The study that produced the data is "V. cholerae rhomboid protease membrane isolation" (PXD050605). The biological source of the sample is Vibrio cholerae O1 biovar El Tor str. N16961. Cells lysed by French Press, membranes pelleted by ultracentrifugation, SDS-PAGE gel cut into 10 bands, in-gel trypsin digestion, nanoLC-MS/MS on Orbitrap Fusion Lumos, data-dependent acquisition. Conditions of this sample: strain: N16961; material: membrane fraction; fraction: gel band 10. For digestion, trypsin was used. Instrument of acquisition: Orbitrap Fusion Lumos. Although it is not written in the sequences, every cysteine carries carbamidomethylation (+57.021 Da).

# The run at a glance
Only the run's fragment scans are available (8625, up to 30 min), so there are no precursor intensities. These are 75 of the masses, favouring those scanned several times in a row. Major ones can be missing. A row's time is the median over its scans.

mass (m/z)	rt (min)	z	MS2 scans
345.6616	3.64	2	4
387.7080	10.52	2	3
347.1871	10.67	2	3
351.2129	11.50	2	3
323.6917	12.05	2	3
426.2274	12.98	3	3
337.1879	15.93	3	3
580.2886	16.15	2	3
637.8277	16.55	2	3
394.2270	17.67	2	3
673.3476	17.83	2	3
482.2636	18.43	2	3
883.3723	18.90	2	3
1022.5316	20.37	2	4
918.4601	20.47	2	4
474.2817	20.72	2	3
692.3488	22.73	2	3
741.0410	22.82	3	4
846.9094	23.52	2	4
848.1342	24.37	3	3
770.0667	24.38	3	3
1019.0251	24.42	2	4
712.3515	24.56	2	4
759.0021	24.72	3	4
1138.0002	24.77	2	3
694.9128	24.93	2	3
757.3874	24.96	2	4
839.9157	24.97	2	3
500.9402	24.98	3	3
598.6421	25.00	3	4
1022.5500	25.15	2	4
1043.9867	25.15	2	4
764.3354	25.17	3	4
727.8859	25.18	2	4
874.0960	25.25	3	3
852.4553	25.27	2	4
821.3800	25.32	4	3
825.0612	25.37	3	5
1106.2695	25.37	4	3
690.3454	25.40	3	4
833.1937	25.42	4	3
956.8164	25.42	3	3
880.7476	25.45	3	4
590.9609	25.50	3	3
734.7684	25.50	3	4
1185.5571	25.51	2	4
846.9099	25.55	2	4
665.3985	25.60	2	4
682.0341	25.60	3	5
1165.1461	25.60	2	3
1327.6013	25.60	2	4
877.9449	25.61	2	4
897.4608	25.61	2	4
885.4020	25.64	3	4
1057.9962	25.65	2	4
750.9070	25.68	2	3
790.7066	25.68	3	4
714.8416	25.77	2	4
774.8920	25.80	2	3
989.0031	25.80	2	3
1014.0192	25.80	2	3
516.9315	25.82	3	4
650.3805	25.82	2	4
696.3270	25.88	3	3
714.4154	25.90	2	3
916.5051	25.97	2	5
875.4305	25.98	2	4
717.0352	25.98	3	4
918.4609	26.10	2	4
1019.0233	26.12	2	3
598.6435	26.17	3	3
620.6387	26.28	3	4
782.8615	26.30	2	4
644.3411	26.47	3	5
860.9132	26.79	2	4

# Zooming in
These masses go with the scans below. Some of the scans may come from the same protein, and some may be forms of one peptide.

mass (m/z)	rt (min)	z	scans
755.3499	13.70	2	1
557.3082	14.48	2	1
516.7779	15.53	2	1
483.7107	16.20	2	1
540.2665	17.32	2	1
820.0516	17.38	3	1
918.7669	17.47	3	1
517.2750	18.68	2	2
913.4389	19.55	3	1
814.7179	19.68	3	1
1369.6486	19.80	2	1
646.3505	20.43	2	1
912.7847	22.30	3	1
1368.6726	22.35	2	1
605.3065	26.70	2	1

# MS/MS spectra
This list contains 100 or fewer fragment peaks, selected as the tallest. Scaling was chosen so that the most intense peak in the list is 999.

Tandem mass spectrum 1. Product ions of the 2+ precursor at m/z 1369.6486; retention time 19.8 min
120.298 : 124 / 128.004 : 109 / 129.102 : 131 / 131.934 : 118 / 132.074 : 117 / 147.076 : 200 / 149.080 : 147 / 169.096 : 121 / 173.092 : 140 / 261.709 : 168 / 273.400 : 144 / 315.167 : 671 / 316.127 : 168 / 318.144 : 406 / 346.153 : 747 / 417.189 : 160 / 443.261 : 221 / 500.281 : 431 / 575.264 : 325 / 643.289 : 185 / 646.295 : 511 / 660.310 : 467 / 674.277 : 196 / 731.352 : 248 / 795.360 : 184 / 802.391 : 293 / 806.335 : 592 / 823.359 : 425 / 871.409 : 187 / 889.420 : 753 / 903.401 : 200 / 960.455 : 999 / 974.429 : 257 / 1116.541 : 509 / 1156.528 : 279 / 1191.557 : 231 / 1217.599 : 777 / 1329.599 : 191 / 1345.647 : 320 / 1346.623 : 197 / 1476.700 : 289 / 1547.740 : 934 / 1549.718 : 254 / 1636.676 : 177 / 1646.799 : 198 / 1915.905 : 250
Match: YTAATSNNPATVAMQTGVAGTACGKPAQ
ID confidence: high
Peak assignments:
147.076 → y1
315.167 → y3
443.261 → y4
500.281 → y5
660.310 → y6
731.352 → y7
889.420 → y9
960.455 → y10
1116.541 → y12
1217.599 → y13
1345.647 → y14
1476.700 → y15
1547.740 → y16
1646.799 → y17
1915.905 → y20
823.359 → b8
1191.557 → b12
643.289 → y6-NH3
871.409 → y9-H2O
318.144 → b3-H2O
806.335 → b8-NH3
903.401 → b9-NH3
974.429 → b10-NH3
795.360 → a8
169.096 → internal PA
173.092 → internal TA
316.127 → internal SNN
346.153 → internal CGK
417.189 → internal ACGK

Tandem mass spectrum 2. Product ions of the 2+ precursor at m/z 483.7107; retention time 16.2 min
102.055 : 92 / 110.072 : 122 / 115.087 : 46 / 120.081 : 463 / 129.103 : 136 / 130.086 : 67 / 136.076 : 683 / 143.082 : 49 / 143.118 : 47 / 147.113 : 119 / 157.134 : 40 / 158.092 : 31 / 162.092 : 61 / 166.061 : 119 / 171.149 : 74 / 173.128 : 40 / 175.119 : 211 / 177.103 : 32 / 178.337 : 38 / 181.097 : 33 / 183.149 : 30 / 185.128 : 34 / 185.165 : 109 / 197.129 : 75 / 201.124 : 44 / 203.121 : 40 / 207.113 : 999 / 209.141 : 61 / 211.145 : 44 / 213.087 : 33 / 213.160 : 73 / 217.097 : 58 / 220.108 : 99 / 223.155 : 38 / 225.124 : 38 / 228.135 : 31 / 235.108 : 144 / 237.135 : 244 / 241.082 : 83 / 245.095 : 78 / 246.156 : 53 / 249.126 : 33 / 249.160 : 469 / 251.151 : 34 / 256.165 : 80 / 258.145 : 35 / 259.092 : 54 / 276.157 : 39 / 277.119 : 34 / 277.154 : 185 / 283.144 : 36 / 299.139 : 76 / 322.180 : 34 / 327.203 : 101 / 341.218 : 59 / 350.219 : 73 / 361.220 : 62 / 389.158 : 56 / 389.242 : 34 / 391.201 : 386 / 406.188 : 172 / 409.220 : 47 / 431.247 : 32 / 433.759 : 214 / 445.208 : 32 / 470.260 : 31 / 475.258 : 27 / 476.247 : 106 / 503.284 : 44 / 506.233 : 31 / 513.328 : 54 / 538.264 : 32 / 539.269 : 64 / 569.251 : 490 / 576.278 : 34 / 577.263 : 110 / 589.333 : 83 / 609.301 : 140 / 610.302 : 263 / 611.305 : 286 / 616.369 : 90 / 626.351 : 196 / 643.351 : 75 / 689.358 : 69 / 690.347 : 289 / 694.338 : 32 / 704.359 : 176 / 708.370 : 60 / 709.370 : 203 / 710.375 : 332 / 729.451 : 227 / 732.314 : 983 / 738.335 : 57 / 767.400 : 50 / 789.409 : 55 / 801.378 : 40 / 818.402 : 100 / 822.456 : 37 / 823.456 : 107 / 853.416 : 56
Match: SFYYCAR
ID confidence: high
Peak assignments:
175.119 → y1
246.156 → y2
406.188 → y3
569.251 → y4
732.314 → y5
235.108 → b2
158.092 → y1-NH3
389.158 → y3-NH3
217.097 → b2-H2O
207.113 → a2
120.081 → immonium F
136.076 → immonium Y
Apparently also in the isolation window: VHIINLEK/2 at m/z 483.29, with y1 147.113, b2 237.135, y2 276.157, b3 350.219, y3 389.242, y4 503.284, y5 616.369, y6 729.451

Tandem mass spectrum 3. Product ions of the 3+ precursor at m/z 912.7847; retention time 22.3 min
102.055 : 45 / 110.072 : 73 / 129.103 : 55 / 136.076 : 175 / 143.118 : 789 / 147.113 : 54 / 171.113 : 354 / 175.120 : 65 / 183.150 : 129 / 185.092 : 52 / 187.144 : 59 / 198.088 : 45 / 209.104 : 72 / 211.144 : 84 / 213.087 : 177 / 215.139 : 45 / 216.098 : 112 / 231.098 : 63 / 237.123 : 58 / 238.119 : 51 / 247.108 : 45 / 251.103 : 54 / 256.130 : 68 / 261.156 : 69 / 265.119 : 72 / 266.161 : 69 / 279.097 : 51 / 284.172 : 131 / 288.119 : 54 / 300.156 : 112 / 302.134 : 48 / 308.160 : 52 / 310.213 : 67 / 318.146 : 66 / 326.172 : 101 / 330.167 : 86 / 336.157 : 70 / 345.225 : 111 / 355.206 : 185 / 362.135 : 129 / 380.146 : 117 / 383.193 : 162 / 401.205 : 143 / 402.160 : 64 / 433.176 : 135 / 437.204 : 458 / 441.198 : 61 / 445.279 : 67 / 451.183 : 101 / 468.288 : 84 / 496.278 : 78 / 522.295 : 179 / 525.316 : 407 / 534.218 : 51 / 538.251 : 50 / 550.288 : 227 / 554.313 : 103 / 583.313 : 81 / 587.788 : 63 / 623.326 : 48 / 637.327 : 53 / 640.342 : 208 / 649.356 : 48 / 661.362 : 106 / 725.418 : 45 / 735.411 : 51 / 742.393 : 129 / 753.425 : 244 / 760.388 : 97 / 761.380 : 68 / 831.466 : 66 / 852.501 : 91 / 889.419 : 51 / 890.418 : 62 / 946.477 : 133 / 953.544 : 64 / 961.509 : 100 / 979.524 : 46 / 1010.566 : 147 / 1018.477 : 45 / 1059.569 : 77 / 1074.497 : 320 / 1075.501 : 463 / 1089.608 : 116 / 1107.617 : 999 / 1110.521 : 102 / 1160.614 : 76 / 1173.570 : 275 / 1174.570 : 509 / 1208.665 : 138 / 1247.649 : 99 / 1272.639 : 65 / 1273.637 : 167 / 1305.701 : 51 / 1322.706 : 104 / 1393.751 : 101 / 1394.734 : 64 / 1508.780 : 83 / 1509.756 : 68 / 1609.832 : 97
Match: GIETLDYTAYTDANTPGTVIDGIAHK
ID confidence: high
Peak assignments:
147.113 → y1
284.172 → y2
355.206 → y3
525.316 → y5
640.342 → y6
753.425 → y7
852.501 → y8
953.544 → y9
1010.566 → y10
1107.617 → y11
554.313 → y11^2
1208.665 → y12
1322.706 → y13
1393.751 → y14
1508.780 → y15
1609.832 → y16
171.113 → b2
300.156 → b3
401.205 → b4
129.103 → y1-H2O
266.161 → y2-H2O
735.411 → y7-H2O
1089.608 → y11-H2O
383.193 → b4-H2O
496.278 → b5-H2O
143.118 → a2
187.144 → internal TL-CO
198.088 → internal NT-H2O
209.104 → internal AH
213.087 → internal ET-H2O
215.139 → internal TL
216.098 → internal NT
231.098 → internal ET
237.123 → internal YT-CO
238.119 → internal TPG-H2O
247.108 → internal YT-H2O
251.103 → internal DY-CO
256.130 → internal TPG
265.119 → internal YT
279.097 → internal DY
288.119 → internal TDA
318.146 → internal YTA-H2O
330.167 → internal TLD
336.157 → internal YTA
362.135 → internal DYT-H2O
380.146 → internal DYT
402.160 → internal TDAN
437.204 → internal TAYT
451.183 → internal DYTA
583.313 → internal PGTVID
102.055 → immonium E
110.072 → immonium H
136.076 → immonium Y

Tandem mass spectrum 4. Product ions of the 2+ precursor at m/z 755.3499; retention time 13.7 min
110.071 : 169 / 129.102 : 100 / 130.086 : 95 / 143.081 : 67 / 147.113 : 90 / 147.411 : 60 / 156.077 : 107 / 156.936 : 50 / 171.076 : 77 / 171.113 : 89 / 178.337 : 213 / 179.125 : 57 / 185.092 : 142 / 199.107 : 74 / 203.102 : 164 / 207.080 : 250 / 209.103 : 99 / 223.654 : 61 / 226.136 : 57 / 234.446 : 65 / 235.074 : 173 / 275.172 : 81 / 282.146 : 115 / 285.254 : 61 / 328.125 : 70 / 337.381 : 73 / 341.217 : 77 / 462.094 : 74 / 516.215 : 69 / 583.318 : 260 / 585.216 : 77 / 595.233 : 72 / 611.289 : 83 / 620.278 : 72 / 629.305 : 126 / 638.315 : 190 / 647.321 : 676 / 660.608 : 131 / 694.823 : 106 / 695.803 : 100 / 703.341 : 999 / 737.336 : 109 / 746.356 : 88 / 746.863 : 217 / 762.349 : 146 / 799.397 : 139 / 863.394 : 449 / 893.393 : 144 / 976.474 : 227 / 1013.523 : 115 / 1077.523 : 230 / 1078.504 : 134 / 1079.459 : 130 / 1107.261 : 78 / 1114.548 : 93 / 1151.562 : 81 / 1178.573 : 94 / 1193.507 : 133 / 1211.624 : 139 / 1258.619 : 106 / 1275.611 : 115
Match: M(+15.99)SPTTITDPM(+15.99)QQK
ID confidence: high
Peak assignments:
147.113 → y1
275.172 → y2
647.321 → y5
762.349 → y6
976.474 → y8
1077.523 → y9
1178.573 → y10
1275.611 → y11
638.315 → y11^2
235.074 → b2
863.394 → b8
129.102 → y1-H2O
130.086 → y1-NH3
583.318 → y5-CH4SO
799.397 → y7-CH4SO
1013.523 → y9-CH4SO
1211.624 → y11-CH4SO
171.076 → b2-CH4SO
516.215 → b5-H2O
629.305 → b6-H2O
207.080 → a2

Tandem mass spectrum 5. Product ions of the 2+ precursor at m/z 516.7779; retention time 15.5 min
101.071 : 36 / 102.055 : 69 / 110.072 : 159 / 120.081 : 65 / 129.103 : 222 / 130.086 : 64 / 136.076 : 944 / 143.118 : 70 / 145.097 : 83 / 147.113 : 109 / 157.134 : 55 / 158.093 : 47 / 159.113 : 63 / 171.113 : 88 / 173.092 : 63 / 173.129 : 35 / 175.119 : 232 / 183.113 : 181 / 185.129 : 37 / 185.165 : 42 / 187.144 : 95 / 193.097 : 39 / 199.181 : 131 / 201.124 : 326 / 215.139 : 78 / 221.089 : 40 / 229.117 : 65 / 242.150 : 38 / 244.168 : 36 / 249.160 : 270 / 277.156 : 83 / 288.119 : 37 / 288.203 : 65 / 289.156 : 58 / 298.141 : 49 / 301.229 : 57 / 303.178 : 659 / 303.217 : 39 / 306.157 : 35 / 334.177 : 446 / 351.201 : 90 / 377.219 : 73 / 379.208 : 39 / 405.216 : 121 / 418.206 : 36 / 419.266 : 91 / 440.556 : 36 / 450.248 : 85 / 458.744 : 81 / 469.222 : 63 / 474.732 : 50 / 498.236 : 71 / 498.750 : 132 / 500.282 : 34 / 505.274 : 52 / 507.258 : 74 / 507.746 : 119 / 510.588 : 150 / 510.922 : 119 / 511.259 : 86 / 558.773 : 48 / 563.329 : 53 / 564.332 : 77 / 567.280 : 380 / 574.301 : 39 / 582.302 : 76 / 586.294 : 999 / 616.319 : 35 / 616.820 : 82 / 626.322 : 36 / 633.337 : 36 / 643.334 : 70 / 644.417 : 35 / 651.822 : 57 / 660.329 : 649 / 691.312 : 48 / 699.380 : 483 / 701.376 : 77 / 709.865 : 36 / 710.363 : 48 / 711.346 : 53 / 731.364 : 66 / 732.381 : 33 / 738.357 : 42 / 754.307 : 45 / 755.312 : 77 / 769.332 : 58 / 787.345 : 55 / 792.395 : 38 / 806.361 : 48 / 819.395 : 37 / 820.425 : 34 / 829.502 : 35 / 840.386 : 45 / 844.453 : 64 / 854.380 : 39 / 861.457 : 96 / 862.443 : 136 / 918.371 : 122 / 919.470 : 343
Match: LGYIAPDQR
ID confidence: high
Peak assignments:
175.119 → y1
303.178 → y2
418.206 → y3
586.294 → y5
699.380 → y6
862.443 → y7
919.470 → y8
171.113 → b2
334.177 → b3
158.093 → y1-NH3
498.236 → y4-NH3
143.118 → a2
405.216 → internal GYIA
101.071 → immonium Q
136.076 → immonium Y

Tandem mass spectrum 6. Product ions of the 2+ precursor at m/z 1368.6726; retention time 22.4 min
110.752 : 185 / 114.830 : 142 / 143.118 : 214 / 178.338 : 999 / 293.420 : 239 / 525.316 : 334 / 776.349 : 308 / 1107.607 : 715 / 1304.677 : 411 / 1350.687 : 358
Match: GIETLDYTAYTDANTPGTVIDGIAHK
ID confidence: low
Peak assignments:
525.316 → y5
1107.607 → y11
1304.677 → y13-H2O
143.118 → a2

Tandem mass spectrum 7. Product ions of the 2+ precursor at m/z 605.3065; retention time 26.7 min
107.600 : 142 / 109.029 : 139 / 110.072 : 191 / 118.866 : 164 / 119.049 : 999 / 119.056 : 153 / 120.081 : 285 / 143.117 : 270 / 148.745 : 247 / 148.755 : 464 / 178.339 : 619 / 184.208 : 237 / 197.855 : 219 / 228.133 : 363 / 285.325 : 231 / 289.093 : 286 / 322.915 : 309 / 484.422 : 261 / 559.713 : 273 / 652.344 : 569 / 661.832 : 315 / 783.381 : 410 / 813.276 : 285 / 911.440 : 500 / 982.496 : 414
Match: GAVAGAMGISYGR
ID confidence: fairly high
Peak assignments:
652.344 → y6
783.381 → y7
911.440 → y9
982.496 → y10
228.133 → b3

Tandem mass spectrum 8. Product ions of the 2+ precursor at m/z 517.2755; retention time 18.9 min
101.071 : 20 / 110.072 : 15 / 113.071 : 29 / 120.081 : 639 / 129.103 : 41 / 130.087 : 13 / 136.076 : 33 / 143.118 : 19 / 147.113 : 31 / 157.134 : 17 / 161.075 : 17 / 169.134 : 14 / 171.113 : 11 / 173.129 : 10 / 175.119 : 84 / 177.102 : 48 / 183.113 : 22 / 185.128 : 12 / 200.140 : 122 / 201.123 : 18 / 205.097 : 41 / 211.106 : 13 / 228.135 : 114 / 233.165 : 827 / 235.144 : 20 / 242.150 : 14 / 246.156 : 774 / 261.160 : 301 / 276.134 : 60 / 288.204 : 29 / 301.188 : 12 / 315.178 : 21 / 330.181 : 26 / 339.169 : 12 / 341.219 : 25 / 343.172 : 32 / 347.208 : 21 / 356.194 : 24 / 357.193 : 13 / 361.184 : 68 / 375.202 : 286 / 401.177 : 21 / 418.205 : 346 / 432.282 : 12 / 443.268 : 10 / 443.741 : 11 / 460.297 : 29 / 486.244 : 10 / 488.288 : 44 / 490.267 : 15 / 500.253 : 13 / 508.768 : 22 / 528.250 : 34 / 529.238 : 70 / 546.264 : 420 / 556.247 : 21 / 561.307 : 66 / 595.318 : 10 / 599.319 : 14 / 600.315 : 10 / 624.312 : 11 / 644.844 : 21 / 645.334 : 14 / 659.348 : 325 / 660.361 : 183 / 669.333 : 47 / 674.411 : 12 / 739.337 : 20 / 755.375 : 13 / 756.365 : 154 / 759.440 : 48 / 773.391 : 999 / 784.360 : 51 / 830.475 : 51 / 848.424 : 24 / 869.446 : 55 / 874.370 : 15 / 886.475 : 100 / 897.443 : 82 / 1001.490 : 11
Match: FLNLQGDAR
ID confidence: high
Peak assignments:
175.119 → y1
246.156 → y2
361.184 → y3
418.205 → y4
546.264 → y5
659.348 → y6
330.181 → y6^2
773.391 → y7
886.475 → y8
443.741 → y8^2
261.160 → b2
375.202 → b3
488.288 → b4
343.172 → y3-H2O
401.177 → y4-NH3
528.250 → y5-H2O
529.238 → y5-NH3
755.375 → y7-H2O
756.365 → y7-NH3
869.446 → y8-NH3
357.193 → b3-H2O
599.319 → b5-NH3
233.165 → a2
347.208 → a3
200.140 → internal LN-CO
228.135 → internal LN
242.150 → internal LQ
341.219 → internal LNL
356.194 → internal NLQ
101.071 → immonium Q
120.081 → immonium F

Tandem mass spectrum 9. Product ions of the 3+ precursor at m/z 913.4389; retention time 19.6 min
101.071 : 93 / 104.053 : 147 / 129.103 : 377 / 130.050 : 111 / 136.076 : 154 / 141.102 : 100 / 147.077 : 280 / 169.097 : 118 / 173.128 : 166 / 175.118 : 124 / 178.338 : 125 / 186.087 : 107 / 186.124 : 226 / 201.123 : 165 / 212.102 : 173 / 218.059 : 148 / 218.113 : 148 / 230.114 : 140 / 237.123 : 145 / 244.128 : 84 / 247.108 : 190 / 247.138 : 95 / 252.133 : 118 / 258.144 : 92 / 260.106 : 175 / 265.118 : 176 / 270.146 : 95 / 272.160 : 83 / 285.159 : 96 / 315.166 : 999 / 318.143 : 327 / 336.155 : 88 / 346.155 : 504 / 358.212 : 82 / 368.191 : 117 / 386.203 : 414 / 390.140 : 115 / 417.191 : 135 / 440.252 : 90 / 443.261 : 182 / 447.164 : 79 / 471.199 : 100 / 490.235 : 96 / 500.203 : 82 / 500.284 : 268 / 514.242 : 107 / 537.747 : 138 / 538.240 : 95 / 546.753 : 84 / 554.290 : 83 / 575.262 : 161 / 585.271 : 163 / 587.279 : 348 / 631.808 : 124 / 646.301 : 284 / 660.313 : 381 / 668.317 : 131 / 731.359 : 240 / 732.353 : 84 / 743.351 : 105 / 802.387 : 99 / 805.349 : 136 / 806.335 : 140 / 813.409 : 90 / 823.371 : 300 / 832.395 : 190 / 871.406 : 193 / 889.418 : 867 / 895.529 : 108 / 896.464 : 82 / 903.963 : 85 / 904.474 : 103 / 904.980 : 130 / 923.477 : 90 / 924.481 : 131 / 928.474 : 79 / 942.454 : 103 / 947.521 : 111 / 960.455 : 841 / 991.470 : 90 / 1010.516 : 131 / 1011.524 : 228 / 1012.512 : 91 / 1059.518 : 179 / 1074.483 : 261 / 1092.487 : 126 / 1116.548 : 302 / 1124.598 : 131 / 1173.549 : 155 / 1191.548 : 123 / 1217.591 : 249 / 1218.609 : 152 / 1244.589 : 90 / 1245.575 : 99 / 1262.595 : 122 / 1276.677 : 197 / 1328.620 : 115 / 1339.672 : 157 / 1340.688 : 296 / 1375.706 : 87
The same neutral mass as scan 1, at another charge and at about the same time. Shared peaks include scan 1's y4, y5, y6, y7, y9, y10, y12 and y13.
Match: YTAATSNNPATVAMQTGVAGTACGKPAQ
ID confidence: fairly high
Peak assignments:
147.077 → y1
218.113 → y2
315.166 → y3
443.261 → y4
500.284 → y5
660.313 → y6
731.359 → y7
832.395 → y8
889.418 → y9
960.455 → y10
1059.518 → y11
1116.548 → y12
1217.591 → y13
265.118 → b2
336.155 → b3
1092.487 → b11
1191.548 → b12
1262.595 → b13
130.050 → y1-NH3
871.406 → y9-H2O
942.454 → y10-H2O
1328.620 → y14-NH3
247.108 → b2-H2O
318.143 → b3-H2O
490.235 → b5-H2O
805.349 → b8-H2O
806.335 → b8-NH3
1074.483 → b11-H2O
1173.549 → b12-H2O
1244.589 → b13-H2O
1245.575 → b13-NH3
237.123 → a2
141.102 → internal PA-CO
169.097 → internal PA
173.128 → internal TV-CO
186.124 → internal GK
201.123 → internal TV
212.102 → internal NP
218.059 → internal CG
230.114 → internal QT
244.128 → internal TAA
252.133 → internal PAT-H2O
258.144 → internal TGV
260.106 → internal MQ
270.146 → internal PAT
272.160 → internal ATV
346.155 → internal CGK
386.203 → internal QTGV
417.191 → internal ACGK
440.252 → internal PATVA
101.071 → immonium Q
104.053 → immonium M
136.076 → immonium Y

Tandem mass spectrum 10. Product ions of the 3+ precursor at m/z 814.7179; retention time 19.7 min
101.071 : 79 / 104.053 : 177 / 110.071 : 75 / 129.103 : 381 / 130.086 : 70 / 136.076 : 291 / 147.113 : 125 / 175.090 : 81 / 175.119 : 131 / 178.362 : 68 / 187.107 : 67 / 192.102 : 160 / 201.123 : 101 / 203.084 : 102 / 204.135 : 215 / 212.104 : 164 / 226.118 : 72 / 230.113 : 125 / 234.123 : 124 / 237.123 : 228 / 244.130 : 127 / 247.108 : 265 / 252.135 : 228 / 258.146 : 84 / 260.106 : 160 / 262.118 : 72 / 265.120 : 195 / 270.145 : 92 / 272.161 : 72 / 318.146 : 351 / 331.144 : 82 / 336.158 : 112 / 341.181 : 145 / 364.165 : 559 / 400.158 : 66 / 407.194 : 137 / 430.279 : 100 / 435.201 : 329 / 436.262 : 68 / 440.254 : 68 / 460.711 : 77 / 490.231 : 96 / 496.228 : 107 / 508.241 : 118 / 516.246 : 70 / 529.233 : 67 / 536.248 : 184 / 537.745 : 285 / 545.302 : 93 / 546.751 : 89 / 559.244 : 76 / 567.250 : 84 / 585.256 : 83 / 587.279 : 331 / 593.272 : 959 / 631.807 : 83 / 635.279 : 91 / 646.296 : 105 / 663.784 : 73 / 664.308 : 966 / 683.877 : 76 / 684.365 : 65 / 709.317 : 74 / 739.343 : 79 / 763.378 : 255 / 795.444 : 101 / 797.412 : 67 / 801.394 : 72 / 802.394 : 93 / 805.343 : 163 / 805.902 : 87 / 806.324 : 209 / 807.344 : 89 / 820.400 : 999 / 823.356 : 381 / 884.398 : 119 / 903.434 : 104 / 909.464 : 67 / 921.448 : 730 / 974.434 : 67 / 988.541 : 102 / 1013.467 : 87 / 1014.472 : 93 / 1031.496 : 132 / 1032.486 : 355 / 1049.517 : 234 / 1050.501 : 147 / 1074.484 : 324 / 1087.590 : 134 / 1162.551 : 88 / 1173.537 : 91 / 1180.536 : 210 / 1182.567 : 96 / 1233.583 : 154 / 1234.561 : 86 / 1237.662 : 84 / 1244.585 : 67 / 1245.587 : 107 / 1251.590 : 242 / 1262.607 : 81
Relative to scan 1, this peptide measures about 296.15 Da lighter. Shared peaks include scan 1's b8. Moved by the same mass: that scan's y4 to 147.113 (y1 here), y5 to 204.135 (y2 here), y6 to 364.165 (y3 here), y7 to 435.201 (y4 here), y9 to 593.272 (y6 here).
Match: YTAATSNNPATVAMQTGVAGTACGK
ID confidence: high
Peak assignments:
147.113 → y1
204.135 → y2
364.165 → y3
435.201 → y4
536.248 → y5
593.272 → y6
664.308 → y7
763.378 → y8
820.400 → y9
921.448 → y10
1049.517 → y11
1180.536 → y12
1251.590 → y13
265.120 → b2
336.158 → b3
407.194 → b4
508.241 → b5
709.317 → b7
823.356 → b8
1262.607 → b13
129.103 → y1-H2O
130.086 → y1-NH3
187.107 → y2-NH3
646.296 → y7-H2O
802.394 → y9-H2O
903.434 → y10-H2O
1031.496 → y11-H2O
1032.486 → y11-NH3
516.246 → y11-H2O^2
1162.551 → y12-H2O
1233.583 → y13-H2O
1234.561 → y13-NH3
801.394 → y17-H2O^2
247.108 → b2-H2O
318.146 → b3-H2O
490.231 → b5-H2O
805.343 → b8-H2O
806.324 → b8-NH3
974.434 → b10-NH3
1074.484 → b11-H2O
1173.537 → b12-H2O
1244.585 → b13-H2O
1245.587 → b13-NH3
237.123 → a2
175.090 → internal AM-CO
201.123 → internal TV
203.084 → internal AM
212.104 → internal NP
226.118 → internal TAA-H2O
230.113 → internal QT
244.130 → internal TAA
252.135 → internal PAT-H2O
258.146 → internal TGV
260.106 → internal MQ
270.145 → internal PAT
272.161 → internal ATV
331.144 → internal AMQ
440.254 → internal PATVA
101.071 → immonium Q
104.053 → immonium M
136.076 → immonium Y

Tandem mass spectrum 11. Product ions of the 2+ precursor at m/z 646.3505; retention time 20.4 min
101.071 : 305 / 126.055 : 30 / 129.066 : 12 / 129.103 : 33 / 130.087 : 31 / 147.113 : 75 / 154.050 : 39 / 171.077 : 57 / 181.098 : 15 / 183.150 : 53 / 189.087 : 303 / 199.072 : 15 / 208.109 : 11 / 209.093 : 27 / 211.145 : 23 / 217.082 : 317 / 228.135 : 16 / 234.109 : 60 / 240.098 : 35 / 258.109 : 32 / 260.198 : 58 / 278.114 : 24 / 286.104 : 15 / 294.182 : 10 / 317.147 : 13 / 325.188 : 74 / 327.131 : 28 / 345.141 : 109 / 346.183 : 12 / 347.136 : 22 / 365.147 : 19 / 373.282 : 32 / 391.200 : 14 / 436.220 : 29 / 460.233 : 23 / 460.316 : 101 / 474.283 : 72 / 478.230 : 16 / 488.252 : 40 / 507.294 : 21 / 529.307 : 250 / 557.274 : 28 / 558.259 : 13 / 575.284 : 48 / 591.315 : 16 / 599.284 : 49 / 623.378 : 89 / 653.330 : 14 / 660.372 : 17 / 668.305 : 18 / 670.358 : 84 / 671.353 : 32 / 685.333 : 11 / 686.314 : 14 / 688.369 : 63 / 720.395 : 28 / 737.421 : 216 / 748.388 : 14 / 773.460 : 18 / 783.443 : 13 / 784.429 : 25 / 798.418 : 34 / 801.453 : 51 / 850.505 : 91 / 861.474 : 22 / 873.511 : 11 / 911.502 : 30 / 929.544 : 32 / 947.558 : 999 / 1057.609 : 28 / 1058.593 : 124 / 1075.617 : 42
Match: SEQPINYSLLK
ID confidence: high
Peak assignments:
147.113 → y1
260.198 → y2
373.282 → y3
460.316 → y4
623.378 → y5
737.421 → y6
850.505 → y7
947.558 → y8
474.283 → y8^2
1075.617 → y9
217.082 → b2
345.141 → b3
129.103 → y1-H2O
130.087 → y1-NH3
720.395 → y6-NH3
929.544 → y8-H2O
1057.609 → y9-H2O
1058.593 → y9-NH3
529.307 → y9-H2O^2
199.072 → b2-H2O
327.131 → b3-H2O
189.087 → a2
317.147 → a3
183.150 → internal PI-CO
211.145 → internal PI
228.135 → internal IN
240.098 → internal EQ-H2O
258.109 → internal EQ
278.114 → internal NY
325.188 → internal PIN
347.136 → internal NYS-H2O
365.147 → internal NYS
391.200 → internal INY
478.230 → internal INYS
488.252 → internal PINY
575.284 → internal PINYS
688.369 → internal PINYSL
101.071 → immonium Q

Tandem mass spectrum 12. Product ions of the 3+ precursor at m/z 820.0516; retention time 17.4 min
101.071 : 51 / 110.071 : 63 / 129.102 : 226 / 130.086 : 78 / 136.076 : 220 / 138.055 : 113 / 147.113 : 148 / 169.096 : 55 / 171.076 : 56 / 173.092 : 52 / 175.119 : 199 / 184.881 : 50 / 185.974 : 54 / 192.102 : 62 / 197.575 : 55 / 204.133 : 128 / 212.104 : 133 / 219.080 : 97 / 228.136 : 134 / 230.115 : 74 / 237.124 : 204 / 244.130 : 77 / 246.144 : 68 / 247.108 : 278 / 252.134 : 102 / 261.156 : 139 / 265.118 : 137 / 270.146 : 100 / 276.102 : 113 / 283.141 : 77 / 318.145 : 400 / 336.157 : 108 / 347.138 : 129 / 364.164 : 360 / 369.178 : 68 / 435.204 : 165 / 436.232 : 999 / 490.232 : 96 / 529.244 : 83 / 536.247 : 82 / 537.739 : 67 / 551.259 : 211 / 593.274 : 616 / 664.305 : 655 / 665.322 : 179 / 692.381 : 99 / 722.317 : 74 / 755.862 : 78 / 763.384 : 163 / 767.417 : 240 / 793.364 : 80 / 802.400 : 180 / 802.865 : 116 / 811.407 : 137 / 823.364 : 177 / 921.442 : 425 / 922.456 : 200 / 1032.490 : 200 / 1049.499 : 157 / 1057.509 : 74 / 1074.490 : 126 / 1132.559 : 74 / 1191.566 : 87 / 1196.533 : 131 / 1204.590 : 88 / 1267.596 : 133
Compared with scan 10, this peptide measures about 16.00 Da heavier. Shared peaks include that scan's y3, y4, y5, y6, y7, y8, y10 and y11. Shifted by that mass: scan 10's y12 to 1196.533, y13 to 1267.596.
Match: YTAATSNNPATVAM(+15.99)QTGVAGTACGK
ID confidence: high
Peak assignments:
147.113 → y1
204.133 → y2
364.164 → y3
435.204 → y4
536.247 → y5
593.274 → y6
664.305 → y7
763.384 → y8
921.442 → y10
1049.499 → y11
1196.533 → y12
1267.596 → y13
265.118 → b2
336.157 → b3
823.364 → b8
1191.566 → b12
129.102 → y1-H2O
130.086 → y1-NH3
347.138 → y3-NH3
802.400 → y9-H2O
1032.490 → y11-NH3
247.108 → b2-H2O
318.145 → b3-H2O
490.232 → b5-H2O
1074.490 → b11-H2O
237.124 → a2
169.096 → internal PA
173.092 → internal TA
212.104 → internal NP
219.080 → internal AM(+15.99)
228.136 → internal GVA
230.115 → internal QT
244.130 → internal TAA
252.134 → internal PAT-H2O
270.146 → internal PAT
276.102 → internal M(+15.99)Q
283.141 → internal NPA
101.071 → immonium Q
136.076 → immonium Y

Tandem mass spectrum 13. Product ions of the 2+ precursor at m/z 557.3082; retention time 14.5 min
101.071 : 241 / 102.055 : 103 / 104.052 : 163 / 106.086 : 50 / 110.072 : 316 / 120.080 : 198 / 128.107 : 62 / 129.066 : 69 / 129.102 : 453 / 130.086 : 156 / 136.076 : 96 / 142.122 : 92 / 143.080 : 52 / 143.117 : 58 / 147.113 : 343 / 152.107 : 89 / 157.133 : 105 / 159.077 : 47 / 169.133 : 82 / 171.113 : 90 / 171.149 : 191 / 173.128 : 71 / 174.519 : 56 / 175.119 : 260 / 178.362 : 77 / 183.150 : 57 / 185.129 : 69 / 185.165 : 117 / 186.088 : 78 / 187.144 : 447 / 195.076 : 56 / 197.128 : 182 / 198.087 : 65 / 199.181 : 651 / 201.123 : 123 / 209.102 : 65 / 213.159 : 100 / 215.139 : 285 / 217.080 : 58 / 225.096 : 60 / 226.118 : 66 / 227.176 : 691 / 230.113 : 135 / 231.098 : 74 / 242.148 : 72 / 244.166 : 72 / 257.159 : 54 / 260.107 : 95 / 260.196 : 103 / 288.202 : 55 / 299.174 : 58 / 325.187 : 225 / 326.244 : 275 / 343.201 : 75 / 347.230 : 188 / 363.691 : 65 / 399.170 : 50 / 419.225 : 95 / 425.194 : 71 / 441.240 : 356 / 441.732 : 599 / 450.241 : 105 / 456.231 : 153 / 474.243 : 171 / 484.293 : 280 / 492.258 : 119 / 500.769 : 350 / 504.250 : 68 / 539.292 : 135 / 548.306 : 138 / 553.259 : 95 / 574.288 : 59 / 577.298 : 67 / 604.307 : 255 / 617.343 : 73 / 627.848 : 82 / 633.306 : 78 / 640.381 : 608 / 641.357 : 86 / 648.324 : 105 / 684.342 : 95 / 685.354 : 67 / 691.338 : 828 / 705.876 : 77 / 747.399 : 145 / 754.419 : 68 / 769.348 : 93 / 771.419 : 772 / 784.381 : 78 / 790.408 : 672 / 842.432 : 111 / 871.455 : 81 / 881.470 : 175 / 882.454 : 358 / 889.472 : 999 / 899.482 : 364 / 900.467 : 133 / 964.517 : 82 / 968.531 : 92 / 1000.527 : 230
Match: LTQMGVHSLK
ID confidence: high
Peak assignments:
147.113 → y1
260.196 → y2
347.230 → y3
484.293 → y4
640.381 → y6
771.419 → y7
899.482 → y8
450.241 → y8^2
1000.527 → y9
500.769 → y9^2
215.139 → b2
343.201 → b3
474.243 → b4
129.102 → y1-H2O
130.086 → y1-NH3
881.470 → y8-H2O
882.454 → y8-NH3
441.240 → y8-H2O^2
441.732 → y8-NH3^2
492.258 → y9-NH3^2
197.128 → b2-H2O
325.187 → b3-H2O
456.231 → b4-H2O
187.144 → a2
548.306 → precursor-H2O^2
173.128 → internal SL-CO
201.123 → internal SL
230.113 → internal TQ
260.107 → internal QM
425.194 → internal MGVH
101.071 → immonium Q
104.052 → immonium M
110.072 → immonium H

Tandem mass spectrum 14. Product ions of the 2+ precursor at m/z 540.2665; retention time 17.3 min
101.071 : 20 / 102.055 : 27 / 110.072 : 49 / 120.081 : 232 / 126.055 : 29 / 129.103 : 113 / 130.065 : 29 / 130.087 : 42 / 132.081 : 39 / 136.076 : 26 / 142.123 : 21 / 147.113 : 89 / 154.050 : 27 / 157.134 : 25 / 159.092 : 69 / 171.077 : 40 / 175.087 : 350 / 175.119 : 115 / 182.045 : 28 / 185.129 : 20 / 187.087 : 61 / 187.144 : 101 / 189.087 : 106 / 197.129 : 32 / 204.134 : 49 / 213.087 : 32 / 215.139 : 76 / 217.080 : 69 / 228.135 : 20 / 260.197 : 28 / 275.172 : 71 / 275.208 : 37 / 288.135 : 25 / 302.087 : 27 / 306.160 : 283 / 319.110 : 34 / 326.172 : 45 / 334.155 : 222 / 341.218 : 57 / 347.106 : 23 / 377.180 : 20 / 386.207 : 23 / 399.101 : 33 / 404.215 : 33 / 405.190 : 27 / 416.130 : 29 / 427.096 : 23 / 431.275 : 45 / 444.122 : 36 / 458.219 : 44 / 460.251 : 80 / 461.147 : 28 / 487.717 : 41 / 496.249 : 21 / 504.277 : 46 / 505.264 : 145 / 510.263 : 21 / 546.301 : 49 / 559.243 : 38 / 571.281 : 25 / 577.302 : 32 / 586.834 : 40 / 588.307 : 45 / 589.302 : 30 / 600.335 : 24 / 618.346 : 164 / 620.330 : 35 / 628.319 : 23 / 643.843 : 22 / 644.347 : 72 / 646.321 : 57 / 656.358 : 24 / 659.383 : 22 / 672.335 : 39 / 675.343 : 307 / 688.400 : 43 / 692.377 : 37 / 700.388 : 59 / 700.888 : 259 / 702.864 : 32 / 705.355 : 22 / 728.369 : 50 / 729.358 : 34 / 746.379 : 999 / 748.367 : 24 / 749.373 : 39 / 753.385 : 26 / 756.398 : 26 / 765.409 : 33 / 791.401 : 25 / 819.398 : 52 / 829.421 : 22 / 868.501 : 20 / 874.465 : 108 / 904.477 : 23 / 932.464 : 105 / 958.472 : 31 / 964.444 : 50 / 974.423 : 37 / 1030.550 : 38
Match: FWASQGVER
ID confidence: high
Peak assignments:
175.119 → y1
460.251 → y4
588.307 → y5
675.343 → y6
746.379 → y7
932.464 → y8
334.155 → b2
405.190 → b3
386.207 → y3-NH3
571.281 → y5-NH3
728.369 → y7-H2O
729.358 → y7-NH3
458.219 → y8-NH3^2
306.160 → a2
101.071 → immonium Q
102.055 → immonium E
120.081 → immonium F
159.092 → immonium W
Apparently also in the isolation window: ITLNM(+15.99)GVGEAINDKK/3 at m/z 540.29, with y1 147.113, b2 215.139, y2 275.208, y4 504.277, b5 589.302, b6 646.321, y6 688.400, y8 874.465, y10 1030.550

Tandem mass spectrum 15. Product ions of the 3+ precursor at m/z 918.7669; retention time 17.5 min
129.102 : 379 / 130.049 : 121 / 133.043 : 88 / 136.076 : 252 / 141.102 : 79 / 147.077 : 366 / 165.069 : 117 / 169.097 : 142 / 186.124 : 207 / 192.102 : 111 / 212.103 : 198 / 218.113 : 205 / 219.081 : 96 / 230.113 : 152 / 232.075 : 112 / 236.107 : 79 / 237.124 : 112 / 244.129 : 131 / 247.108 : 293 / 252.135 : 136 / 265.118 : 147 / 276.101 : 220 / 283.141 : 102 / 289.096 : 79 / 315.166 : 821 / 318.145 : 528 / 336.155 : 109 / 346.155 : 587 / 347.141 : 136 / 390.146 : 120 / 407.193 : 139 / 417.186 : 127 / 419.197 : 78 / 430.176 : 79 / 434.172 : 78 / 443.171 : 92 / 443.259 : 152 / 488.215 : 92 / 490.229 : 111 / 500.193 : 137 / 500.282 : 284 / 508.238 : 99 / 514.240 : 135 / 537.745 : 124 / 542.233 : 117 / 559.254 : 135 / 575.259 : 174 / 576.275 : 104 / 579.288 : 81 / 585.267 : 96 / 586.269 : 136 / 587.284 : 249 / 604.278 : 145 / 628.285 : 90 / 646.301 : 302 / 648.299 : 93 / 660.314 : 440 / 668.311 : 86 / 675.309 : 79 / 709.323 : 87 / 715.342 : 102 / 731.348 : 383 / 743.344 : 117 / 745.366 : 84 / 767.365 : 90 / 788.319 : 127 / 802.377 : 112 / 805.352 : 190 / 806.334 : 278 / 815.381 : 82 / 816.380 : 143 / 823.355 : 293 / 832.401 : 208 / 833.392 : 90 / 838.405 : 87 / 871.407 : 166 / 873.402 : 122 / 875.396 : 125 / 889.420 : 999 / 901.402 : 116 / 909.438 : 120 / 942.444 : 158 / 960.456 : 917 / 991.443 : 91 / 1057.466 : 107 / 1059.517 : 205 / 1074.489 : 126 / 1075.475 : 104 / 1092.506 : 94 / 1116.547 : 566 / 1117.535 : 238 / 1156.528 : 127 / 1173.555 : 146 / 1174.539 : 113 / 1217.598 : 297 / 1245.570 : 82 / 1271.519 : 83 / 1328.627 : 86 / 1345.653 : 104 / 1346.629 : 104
Against scan 9, the neutral mass is about 15.98 Da heavier. The peaks in common include scan 9's y6, y7, y8, y9, y10, y11, y12 and y13.
Match: YTAATSNNPATVAM(+15.99)QTGVAGTACGKPAQ
ID confidence: high
Peak assignments:
147.077 → y1
218.113 → y2
315.166 → y3
443.259 → y4
500.282 → y5
660.314 → y6
731.348 → y7
832.401 → y8
889.420 → y9
960.456 → y10
1059.517 → y11
1116.547 → y12
1217.598 → y13
1345.653 → y14
1174.539 → y24^2
1245.570 → y26^2
265.118 → b2
336.155 → b3
407.193 → b4
508.238 → b5
709.323 → b7
823.355 → b8
991.443 → b10
1092.506 → b11
130.049 → y1-NH3
815.381 → y8-NH3
871.407 → y9-H2O
942.444 → y10-H2O
1328.627 → y14-NH3
909.438 → y19-NH3^2
247.108 → b2-H2O
318.145 → b3-H2O
490.229 → b5-H2O
805.352 → b8-H2O
806.334 → b8-NH3
1074.489 → b11-H2O
1075.475 → b11-NH3
1173.555 → b12-H2O
237.124 → a2
141.102 → internal PA-CO
169.097 → internal PA
186.124 → internal GK
212.103 → internal NP
219.081 → internal AM(+15.99)
230.113 → internal QT
232.075 → internal AC
244.129 → internal TAA
276.101 → internal M(+15.99)Q
283.141 → internal NPA
289.096 → internal ACG
346.155 → internal CGK
347.141 → internal AM(+15.99)Q
390.146 → internal GTAC
419.197 → internal TVAM(+15.99)
434.172 → internal M(+15.99)QTG
587.284 → internal PATVAM(+15.99)
133.043 → immonium C(cam)
136.076 → immonium Y

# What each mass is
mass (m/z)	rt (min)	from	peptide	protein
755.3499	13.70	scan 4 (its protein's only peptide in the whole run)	M(+15.99)SPTTITDPM(+15.99)QQK	yidC (rests on one peptide)
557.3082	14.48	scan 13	LTQMGVHSLK	tRNA hydroxylation protein P (Q9KU13)
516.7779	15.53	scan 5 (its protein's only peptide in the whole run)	LGYIAPDQR	lolB (rests on one peptide)
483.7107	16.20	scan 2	SFYYCAR	tRNA hydroxylation protein P (Q9KU13)
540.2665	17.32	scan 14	FWASQGVER	tRNA hydroxylation protein P (Q9KU13)
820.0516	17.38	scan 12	YTAATSNNPATVAM(+15.99)QTGVAGTACGK	MSHA pilin protein MshA (H9L4Q5)
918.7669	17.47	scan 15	YTAATSNNPATVAM(+15.99)QTGVAGTACGKPAQ	MSHA pilin protein MshA (H9L4Q5)
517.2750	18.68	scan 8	FLNLQGDAR	MSHA pilin protein MshA (H9L4Q5)
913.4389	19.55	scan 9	YTAATSNNPATVAMQTGVAGTACGKPAQ	MSHA pilin protein MshA (H9L4Q5)
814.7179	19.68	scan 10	YTAATSNNPATVAMQTGVAGTACGK	MSHA pilin protein MshA (H9L4Q5)
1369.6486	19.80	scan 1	YTAATSNNPATVAMQTGVAGTACGKPAQ	MSHA pilin protein MshA (H9L4Q5)
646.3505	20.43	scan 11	SEQPINYSLLK	Hemerythrin-like domain-containing protein (Q9KPK9)
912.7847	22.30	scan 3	GIETLDYTAYTDANTPGTVIDGIAHK	MSHA pilin protein MshA (H9L4Q5)
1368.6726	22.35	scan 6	GIETLDYTAYTDANTPGTVIDGIAHK (uncertain)	MSHA pilin protein MshA (H9L4Q5), if the peptide is right
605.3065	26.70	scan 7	GAVAGAMGISYGR	MSHA pilin protein MshA (H9L4Q5)

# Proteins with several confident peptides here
- Scans 1, 3, 7, 8, 9, 10, 12 and 15: 5 peptides of MSHA pilin protein MshA (VC_0409, H9L4Q5). These scans cover residues 33-41, 50-62, 67-92 and 151-178 of its 178 residues. Scan 6 may belong here too.
- Scans 2, 13 and 14: 3 peptides of tRNA hydroxylation protein P (VC_0717, Q9KU13). These scans cover residues 134-142, 290-299 and 306-312 of its 466 residues.